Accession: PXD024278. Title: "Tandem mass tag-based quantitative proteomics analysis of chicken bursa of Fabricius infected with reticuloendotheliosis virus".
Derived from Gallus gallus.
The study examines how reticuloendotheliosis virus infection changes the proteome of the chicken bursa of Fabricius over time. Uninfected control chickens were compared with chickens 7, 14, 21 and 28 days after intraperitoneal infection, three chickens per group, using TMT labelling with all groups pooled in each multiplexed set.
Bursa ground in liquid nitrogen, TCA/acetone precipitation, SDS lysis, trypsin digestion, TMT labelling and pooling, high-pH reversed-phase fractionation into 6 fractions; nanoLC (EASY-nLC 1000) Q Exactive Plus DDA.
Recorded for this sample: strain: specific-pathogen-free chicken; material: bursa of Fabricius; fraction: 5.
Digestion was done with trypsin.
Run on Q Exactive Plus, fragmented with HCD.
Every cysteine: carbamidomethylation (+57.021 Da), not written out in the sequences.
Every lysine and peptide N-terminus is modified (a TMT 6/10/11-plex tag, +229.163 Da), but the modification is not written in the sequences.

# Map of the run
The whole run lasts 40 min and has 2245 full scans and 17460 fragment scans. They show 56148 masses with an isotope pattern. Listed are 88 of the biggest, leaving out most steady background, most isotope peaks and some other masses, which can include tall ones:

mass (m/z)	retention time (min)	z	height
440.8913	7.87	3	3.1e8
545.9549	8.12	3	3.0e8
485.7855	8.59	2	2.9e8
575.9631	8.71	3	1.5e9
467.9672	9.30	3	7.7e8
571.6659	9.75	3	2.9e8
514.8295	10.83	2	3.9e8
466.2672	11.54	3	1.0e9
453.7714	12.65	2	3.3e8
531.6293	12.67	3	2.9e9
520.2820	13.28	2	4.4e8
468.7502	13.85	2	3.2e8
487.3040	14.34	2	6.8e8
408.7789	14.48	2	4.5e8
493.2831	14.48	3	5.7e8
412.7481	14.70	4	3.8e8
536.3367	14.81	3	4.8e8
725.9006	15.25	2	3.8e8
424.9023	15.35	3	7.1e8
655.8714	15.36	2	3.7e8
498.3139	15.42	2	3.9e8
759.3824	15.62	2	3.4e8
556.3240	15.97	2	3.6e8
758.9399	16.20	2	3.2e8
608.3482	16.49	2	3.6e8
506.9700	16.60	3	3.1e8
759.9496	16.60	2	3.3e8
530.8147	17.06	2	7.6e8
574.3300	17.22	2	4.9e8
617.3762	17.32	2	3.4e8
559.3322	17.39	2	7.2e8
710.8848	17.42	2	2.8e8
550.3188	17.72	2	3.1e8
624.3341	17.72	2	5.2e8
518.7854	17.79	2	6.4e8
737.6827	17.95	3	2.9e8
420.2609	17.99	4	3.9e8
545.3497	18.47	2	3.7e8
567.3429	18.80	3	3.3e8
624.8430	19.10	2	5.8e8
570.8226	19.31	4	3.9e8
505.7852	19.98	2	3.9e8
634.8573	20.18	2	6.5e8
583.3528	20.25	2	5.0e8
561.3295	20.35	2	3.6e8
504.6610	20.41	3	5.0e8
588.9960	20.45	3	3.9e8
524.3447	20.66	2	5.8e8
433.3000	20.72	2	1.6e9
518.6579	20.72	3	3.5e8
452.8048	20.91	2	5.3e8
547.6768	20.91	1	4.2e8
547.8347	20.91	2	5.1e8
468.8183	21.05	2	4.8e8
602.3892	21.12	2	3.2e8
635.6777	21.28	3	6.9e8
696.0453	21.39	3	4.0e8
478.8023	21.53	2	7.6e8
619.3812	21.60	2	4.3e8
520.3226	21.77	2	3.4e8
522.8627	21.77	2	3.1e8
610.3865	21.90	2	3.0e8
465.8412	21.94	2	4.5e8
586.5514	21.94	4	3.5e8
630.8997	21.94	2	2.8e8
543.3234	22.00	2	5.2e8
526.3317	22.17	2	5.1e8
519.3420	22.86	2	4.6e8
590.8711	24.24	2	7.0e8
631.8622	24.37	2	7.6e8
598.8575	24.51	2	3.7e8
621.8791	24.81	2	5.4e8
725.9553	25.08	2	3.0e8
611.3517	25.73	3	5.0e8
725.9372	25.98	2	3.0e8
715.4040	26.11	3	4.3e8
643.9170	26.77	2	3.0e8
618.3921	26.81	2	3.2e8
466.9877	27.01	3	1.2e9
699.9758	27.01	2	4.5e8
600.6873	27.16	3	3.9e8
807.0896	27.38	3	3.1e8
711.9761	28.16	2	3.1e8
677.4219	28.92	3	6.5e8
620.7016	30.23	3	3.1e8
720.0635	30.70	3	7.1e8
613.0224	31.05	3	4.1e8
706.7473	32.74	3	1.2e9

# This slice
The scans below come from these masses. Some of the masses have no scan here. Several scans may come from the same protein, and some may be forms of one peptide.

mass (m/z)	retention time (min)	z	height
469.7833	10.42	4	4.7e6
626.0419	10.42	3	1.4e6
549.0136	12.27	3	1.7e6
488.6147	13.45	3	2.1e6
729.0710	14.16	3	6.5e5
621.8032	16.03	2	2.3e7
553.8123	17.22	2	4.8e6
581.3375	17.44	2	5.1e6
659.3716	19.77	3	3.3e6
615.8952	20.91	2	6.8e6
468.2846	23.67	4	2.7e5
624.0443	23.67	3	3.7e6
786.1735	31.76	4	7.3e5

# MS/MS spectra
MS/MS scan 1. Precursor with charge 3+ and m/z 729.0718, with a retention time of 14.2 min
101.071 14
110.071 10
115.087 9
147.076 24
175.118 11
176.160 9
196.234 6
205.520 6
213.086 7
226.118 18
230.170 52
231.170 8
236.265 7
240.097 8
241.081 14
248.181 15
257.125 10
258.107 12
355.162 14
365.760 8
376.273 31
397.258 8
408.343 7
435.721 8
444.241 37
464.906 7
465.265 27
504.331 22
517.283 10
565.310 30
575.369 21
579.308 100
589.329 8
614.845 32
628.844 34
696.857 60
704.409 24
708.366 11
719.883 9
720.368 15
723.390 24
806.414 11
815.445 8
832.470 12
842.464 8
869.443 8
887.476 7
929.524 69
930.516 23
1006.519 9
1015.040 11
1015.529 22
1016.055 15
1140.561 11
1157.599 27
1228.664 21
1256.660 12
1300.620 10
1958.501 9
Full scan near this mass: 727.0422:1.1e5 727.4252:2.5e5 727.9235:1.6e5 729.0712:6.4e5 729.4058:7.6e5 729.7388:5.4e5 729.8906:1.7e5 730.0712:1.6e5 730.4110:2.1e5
Best match: TADRVDAAQVPQEAQK, 0.99
Annotation: b9^2 (579.308), y6 (929.524), tag ion (230.170), b6^2 (444.241), b10^2 (628.844), y1 (376.273), b9 (1157.599), y6^2 (465.265), y4 (704.409), precursor-17^3 (723.390), y2 (504.331), y3 (575.369), int. PQ (226.118), imm Q (101.071), int. PQE (355.162), int. QE (258.107), b10 (1256.660), y5 (832.470), b3 (517.283), b6-17^2 (435.721), tag ion+i (231.170), y5-17 (815.445), int. QE-18 (240.097), b6 (887.476)

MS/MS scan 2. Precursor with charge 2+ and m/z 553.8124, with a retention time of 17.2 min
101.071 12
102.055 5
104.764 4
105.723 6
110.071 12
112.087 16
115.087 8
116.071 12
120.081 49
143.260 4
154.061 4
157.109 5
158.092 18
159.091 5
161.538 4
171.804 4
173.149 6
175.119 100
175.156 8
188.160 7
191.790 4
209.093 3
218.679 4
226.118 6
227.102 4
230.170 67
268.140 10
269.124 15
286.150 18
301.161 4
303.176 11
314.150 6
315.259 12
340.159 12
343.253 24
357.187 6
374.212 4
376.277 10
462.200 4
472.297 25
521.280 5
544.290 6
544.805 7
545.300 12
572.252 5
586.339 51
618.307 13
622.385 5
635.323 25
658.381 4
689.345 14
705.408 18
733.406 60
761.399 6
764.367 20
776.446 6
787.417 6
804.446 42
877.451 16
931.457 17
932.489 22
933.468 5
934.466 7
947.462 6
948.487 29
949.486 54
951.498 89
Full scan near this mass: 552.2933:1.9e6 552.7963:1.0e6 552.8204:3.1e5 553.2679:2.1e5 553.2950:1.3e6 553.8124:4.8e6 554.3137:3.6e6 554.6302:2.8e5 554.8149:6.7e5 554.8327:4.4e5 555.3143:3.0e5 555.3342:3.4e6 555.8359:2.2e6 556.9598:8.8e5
Best match: LENFAQR, 0.99
Annotation: y1 (175.119), tag ion (230.170), b4 (733.406), b3 (586.339), imm F (120.081), b5 (804.446), b2 (472.297), y5 (635.323), b1 (343.253), b6 (932.489), y6 (764.367), a4 (705.408), y2-17 (286.150), y1-17 (158.092), imm R-17 (112.087), precursor-17^2 (545.300), a1 (315.259), imm Q (101.071), y2 (303.176), precursor-18^2 (544.805), y3-17 (357.187), b5-17 (787.417), a5 (776.446), y1-18 (157.109), imm E (102.055), y4 (521.280), int. ENFA (462.200), y3 (374.212)

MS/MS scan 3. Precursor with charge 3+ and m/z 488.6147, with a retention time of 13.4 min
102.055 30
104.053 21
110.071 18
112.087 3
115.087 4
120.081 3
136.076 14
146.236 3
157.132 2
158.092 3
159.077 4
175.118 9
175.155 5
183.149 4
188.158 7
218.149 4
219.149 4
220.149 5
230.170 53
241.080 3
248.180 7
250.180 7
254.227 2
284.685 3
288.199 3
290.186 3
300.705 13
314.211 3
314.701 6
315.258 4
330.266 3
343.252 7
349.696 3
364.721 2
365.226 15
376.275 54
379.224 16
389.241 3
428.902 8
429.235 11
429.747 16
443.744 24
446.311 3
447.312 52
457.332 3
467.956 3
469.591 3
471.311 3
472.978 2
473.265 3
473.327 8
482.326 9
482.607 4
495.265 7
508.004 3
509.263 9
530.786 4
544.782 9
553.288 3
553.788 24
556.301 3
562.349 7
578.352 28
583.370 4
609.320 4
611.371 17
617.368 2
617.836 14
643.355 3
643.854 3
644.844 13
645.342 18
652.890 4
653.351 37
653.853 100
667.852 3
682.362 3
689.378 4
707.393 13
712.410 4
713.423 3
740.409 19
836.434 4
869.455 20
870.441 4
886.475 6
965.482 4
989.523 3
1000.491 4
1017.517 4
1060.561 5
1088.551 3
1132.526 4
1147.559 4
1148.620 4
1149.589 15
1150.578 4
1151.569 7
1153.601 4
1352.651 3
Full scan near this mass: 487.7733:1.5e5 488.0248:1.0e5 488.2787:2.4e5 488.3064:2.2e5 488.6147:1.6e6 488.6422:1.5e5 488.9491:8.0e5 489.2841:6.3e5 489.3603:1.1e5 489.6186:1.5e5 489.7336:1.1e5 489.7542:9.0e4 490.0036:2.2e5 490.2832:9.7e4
Best match: IREEEMAK, 0.99
Annotation: y1 (376.275), tag ion (230.170), y2 (447.312), imm E (102.055), y3 (578.352), b5^2 (443.744), imm M (104.053), b5-17 (869.455), b4-17 (740.409), b3-17 (611.371), b4^2 (379.224), y4 (707.393), b6^2 (509.263), b7^2 (544.782), b2-17 (482.326), b1 (343.252), b2^2 (250.180), b3^2 (314.701), b5 (886.475), a7 (1060.561), b6-17 (1000.491), precursor-18^3 (482.607), b6 (1017.517), y6 (965.482), y5 (836.434), a1 (315.258), y4-18 (689.378), imm R-17 (112.087), b7 (1088.551), a6 (989.523)

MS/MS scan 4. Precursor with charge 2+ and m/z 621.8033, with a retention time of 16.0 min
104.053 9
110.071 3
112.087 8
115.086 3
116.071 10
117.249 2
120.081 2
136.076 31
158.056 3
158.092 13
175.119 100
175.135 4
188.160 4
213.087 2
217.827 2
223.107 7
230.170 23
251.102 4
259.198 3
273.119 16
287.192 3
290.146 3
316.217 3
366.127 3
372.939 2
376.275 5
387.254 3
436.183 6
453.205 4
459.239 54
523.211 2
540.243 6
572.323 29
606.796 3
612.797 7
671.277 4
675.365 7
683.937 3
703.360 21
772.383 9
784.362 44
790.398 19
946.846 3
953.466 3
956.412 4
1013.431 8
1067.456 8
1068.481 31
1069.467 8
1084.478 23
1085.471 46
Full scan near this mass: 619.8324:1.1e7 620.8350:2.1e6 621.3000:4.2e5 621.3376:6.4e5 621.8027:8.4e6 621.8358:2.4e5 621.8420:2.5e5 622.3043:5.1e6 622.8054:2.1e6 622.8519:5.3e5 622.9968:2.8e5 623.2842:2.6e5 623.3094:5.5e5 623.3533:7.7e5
Best match: GGDLMSYDR, 0.99
Annotation: y1 (175.119), b3 (459.239), y6 (784.362), imm Y (136.076), b8 (1068.481), b4 (572.323), tag ion (230.170), b5 (703.360), b6 (790.398), y2-17 (273.119), y1-17 (158.092), imm M (104.053), b6-18 (772.383), imm R-17 (112.087), int. SY-28 (223.107), precursor-18^2 (612.797), a5 (675.365), y4 (540.243), y3-17 (436.183), y5 (671.277), int. SY (251.102), y3 (453.205), y8 (956.412), y2 (290.146), b7 (953.466), b1 (287.192), a2 (316.217), a1 (259.198), int. SYD (366.127), y4-17 (523.211)

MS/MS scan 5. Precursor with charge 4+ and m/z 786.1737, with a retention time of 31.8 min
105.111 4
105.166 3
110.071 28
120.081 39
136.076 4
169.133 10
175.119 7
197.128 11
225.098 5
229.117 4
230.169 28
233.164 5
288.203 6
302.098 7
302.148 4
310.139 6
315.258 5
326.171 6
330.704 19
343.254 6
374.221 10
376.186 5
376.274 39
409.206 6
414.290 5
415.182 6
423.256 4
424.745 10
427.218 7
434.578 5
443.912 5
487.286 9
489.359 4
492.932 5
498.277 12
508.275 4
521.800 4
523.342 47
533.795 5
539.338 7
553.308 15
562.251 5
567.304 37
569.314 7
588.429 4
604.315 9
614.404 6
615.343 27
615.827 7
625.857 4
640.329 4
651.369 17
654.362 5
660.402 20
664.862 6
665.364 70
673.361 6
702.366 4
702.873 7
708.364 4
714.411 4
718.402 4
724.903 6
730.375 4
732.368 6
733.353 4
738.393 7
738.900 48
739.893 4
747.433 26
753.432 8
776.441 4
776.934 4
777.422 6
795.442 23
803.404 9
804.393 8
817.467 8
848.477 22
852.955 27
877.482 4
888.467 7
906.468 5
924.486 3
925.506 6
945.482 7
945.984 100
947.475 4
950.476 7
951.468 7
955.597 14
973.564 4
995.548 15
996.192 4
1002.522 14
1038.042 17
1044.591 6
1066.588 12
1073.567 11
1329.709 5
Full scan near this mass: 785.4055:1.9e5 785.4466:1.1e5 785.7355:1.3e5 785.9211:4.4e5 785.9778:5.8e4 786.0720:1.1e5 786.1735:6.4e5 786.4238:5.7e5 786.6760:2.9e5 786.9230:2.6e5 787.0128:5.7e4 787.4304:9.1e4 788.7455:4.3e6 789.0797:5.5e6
Best match: EKEQCPVFLDADLAAFTSHFK as its M+1 isotope, 0.99
Annotation: b12^2 (945.984), b7^2 (665.364), b8^2 (738.900), y2 (523.342), imm F (120.081), y1 (376.274), b5^2 (567.304), tag ion (230.169), imm H (110.071), b10^2 (852.955), y4 (747.433), b9^2 (795.442), y5 (848.477), y3 (660.402), y3^2 (330.704), b14^2 (1038.042), y6 (995.548), b13^2 (1002.522), y6^2 (498.277), y7 (1066.588), int. PV (197.128), b15^2 (1073.567), int. PV-28 (169.133), y5^2 (424.745), y4^2 (374.221), b4^2 (487.286), b11^2 (888.467), b6^2 (615.827), y8^2 (569.314), int. DAD (302.098), int. LDAD (415.182), int. SH (225.098), y14^2 (906.468), y7^2 (533.795), b7 (1329.709), int. FLD (376.186), b4 (973.564), int. LD (229.117), y9^2 (625.857), b3^2 (423.256), b8-17^2 (730.375)

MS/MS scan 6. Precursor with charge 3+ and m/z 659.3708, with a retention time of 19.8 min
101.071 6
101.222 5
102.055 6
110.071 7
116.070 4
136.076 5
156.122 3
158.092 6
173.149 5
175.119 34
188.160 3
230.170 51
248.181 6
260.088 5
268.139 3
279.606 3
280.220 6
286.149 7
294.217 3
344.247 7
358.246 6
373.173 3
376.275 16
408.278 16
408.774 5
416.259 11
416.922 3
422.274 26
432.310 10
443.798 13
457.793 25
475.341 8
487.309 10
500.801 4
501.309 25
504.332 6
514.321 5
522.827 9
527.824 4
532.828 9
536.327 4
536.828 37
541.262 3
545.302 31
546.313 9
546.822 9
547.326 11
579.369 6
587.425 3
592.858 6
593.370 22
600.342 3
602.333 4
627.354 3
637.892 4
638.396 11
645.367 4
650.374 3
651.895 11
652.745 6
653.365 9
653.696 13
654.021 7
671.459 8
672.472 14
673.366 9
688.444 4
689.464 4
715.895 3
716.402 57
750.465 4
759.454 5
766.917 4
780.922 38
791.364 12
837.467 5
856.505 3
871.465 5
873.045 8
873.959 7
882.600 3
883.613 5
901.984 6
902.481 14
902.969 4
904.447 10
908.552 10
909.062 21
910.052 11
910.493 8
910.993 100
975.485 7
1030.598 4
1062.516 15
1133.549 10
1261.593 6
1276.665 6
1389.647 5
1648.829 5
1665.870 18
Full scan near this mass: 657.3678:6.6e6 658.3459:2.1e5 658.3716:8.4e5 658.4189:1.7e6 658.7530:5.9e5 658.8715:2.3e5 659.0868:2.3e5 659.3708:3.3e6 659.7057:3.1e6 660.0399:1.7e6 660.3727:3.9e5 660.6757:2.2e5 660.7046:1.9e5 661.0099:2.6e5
Best match: KQQASAIMDEIQR, 0.99
Annotation: b9^2 (716.402), tag ion (230.170), b10^2 (780.922), b6^2 (536.828), y1 (175.119), y4 (545.302), b3^2 (422.274), b4^2 (457.793), b5^2 (501.309), b7^2 (593.370), y9 (1062.516), precursor-17^3 (653.696), y6 (791.364), y3 (416.259), y7 (904.447), y10 (1133.549), precursor-18^3 (653.365), y2-17 (286.149), y8 (975.485), y1-17 (158.092), b2^2 (358.246), imm Q (101.071), imm E (102.055), b11^2 (837.467), b6-18^2 (527.824), b8-17^2 (650.374), b1^2 (294.217), b1 (587.425)

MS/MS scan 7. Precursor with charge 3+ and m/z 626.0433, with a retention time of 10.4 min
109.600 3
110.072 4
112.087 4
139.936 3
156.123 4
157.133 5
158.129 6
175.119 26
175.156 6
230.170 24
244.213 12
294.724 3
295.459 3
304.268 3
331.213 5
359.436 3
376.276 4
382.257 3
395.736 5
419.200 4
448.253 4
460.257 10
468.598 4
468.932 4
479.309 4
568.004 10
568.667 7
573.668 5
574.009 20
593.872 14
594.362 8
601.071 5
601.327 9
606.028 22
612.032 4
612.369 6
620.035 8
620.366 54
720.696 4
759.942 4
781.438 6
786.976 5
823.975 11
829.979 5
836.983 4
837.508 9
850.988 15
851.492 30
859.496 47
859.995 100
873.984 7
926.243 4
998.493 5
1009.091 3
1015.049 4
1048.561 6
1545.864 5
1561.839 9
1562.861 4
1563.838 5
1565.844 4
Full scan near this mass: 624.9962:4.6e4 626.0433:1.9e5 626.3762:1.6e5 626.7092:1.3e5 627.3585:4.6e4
Best match: QKIEEEKER, 0.85
Annotation: precursor-17^3 (620.366), b8^2 (851.492), y1 (175.119), tag ion (230.170), y5^2 (460.257), precursor-18^3 (620.035), y6 (1048.561), b7^2 (786.976), y4^2 (395.736), y3^2 (331.213), b4^2 (479.309), y8^2 (759.942), imm R-17 (112.087)

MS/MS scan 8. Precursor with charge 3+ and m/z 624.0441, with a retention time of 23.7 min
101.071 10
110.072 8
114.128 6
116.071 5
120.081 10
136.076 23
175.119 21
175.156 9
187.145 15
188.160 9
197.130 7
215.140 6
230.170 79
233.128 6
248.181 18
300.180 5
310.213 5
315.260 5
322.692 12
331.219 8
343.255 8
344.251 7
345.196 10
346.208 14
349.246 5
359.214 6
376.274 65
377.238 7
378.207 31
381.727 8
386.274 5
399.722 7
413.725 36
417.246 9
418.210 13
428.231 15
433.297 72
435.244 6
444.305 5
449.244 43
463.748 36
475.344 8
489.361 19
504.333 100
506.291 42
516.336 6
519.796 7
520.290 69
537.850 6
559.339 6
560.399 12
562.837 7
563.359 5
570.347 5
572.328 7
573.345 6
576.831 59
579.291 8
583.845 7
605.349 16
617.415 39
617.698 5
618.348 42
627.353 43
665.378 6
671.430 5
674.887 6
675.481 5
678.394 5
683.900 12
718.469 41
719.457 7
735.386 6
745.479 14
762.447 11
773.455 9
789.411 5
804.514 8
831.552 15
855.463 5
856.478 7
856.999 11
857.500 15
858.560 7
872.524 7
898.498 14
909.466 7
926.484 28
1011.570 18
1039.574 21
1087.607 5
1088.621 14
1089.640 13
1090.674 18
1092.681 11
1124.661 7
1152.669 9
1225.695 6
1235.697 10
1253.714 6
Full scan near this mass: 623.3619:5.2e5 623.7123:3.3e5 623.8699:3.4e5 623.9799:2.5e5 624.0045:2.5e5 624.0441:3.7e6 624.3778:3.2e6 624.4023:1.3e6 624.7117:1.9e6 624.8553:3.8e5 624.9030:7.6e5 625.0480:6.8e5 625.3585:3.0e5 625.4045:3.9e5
Best match: RPGEEGAILTLAGK, 0.99
Annotation: y3 (504.333), tag ion (230.170), y2 (433.297), b8^2 (520.290), y1 (376.274), b9^2 (576.831), b10^2 (627.353), b10-18^2 (618.348), y5 (718.469), y4 (617.415), b7^2 (463.748), b7 (926.484), b8 (1039.574), y6 (831.552), int. LT-28 (187.145), b6^2 (428.231), a7 (898.498), b11^2 (683.900), b10-18 (1235.697), b9 (1152.669), a9 (1124.661), b5^2 (399.722), b7-17 (909.466), int. LT-18 (197.130), b11-18^2 (674.887), b10 (1253.714), int. LT (215.140), b6 (855.463), b1 (386.274)

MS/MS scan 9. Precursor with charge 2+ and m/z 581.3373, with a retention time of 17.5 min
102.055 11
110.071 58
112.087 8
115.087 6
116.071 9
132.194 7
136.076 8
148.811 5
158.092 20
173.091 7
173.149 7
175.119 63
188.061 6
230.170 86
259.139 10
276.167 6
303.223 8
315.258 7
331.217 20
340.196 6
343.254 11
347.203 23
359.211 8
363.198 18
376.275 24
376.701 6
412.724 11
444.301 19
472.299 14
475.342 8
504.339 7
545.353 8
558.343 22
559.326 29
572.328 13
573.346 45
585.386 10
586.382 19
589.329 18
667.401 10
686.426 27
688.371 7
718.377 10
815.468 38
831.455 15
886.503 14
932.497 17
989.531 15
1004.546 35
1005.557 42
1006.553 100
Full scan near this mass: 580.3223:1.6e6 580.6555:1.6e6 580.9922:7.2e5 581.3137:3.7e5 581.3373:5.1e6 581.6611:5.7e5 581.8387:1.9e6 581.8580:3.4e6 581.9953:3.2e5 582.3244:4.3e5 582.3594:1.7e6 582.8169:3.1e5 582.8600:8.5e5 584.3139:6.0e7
Best match: TLEIEATR, 0.99
Annotation: tag ion (230.170), y1 (175.119), b3 (573.346), b5 (815.468), b4 (686.426), y3 (347.203), b1 (331.217), y1-17 (158.092), b2 (444.301), y5 (589.329), y7 (831.455), b6 (886.503), precursor-18^2 (572.328), imm E (102.055), y2-17 (259.139), y6 (718.377), a1 (303.223), imm R-17 (112.087), a3 (545.353), y2 (276.167)

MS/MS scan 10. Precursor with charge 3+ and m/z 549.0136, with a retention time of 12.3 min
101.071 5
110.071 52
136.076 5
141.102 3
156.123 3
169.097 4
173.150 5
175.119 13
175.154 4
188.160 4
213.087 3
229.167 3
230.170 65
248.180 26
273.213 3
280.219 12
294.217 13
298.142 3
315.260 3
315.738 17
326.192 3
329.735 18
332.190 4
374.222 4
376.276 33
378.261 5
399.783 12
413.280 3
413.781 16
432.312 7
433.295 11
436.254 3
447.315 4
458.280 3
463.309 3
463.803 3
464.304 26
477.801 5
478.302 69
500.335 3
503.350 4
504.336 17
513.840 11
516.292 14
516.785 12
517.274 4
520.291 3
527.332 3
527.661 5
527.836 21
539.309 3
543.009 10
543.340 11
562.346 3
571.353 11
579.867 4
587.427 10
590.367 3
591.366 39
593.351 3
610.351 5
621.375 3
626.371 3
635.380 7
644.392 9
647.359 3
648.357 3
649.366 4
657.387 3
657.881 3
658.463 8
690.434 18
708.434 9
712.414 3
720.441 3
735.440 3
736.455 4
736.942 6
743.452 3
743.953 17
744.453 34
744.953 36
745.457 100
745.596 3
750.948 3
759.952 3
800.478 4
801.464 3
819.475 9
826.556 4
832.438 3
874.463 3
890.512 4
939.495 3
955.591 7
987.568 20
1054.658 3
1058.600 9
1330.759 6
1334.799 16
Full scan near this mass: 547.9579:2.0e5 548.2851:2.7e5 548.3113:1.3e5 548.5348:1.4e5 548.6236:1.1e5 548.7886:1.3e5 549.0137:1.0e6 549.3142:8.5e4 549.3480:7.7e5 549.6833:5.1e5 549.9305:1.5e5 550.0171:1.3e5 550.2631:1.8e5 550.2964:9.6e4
Best match: KAPAEVSQK, 0.99
Annotation: b5^2 (478.302), tag ion (230.170), y3 (591.366), y1 (376.276), b6^2 (527.836), y7 (987.568), b2^2 (329.735), y4 (690.434), y2 (504.336), b4^2 (413.781), b1^2 (294.217), precursor-17^3 (543.340), b7^2 (571.353), precursor-18^3 (543.009), b1 (587.427), y5 (819.475), y8 (1058.600), b2 (658.463), b5 (955.591), b8^2 (635.380), imm Q (101.071), b3^2 (378.261), b4 (826.556), y6 (890.512), b8-18^2 (626.371), b6 (1054.658), b7-18^2 (562.346), y5-18 (801.464)

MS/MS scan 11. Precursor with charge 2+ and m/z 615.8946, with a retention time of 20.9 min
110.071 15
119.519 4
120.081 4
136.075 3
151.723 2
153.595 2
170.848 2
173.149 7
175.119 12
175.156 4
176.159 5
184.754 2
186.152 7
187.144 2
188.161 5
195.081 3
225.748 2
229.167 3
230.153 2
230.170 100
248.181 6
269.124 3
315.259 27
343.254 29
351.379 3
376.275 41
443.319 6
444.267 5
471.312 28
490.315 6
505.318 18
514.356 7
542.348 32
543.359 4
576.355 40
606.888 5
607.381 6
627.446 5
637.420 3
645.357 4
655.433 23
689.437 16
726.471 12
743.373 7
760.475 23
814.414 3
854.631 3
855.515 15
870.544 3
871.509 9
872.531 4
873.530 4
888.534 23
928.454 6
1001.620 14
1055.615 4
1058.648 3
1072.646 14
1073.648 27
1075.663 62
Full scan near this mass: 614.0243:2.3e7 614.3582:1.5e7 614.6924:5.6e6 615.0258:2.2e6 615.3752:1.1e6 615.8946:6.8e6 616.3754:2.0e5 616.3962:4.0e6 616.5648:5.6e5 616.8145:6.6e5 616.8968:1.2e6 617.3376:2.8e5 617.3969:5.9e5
Best match: LQAIAEK, 0.99
Annotation: tag ion (230.170), y1 (376.275), y3 (576.355), b3 (542.348), b1 (343.254), b2 (471.312), a1 (315.259), y6 (888.534), y5 (760.475), b4 (655.433), y2 (505.318), y4 (689.437), b6 (855.515), b5 (726.471), y6-17 (871.509), a3 (514.356), precursor-17^2 (607.381), a2 (443.319), precursor-18^2 (606.888), b4-18 (637.420)

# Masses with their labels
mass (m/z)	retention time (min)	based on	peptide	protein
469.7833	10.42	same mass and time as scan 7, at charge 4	QKIEEEKER	MAP7D3
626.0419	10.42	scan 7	QKIEEEKER	MAP7D3
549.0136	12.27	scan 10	KAPAEVSQK	DMD
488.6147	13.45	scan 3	IREEEMAK	MAP7D3
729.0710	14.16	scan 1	TADRVDAAQVPQEAQK	DMD
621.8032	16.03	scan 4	GGDLMSYDR	HNRNPK
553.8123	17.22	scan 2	LENFAQR	DMD
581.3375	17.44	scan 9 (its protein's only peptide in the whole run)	TLEIEATR	NEFL (rests on one peptide)
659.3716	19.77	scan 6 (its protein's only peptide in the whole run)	KQQASAIMDEIQR	MYOZ2 (rests on one peptide)
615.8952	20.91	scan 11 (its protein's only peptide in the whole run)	LQAIAEK	PALM2AKAP2 (rests on one peptide)
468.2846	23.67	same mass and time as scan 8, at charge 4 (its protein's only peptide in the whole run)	RPGEEGAILTLAGK	TOMM40L (rests on one peptide)
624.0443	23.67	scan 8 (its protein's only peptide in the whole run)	RPGEEGAILTLAGK	TOMM40L (rests on one peptide)
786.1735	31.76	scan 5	EKEQCPVFLDADLAAFTSHFK as its M+1 isotope	DMD

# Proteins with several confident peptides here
- Scans 1, 2, 5 and 10: 4 peptides of Dystrophin (DMD, P11533). These scans cover residues 646-652, 901-921, 1011-1019 and 1399-1414 of its 3660 residues.
- Scans 3 and 7: 2 peptides of MAP7 domain containing 3 (MAP7D3, A0A8V0YXG0). These scans cover residues 145-153 and 559-566 of its 869 residues.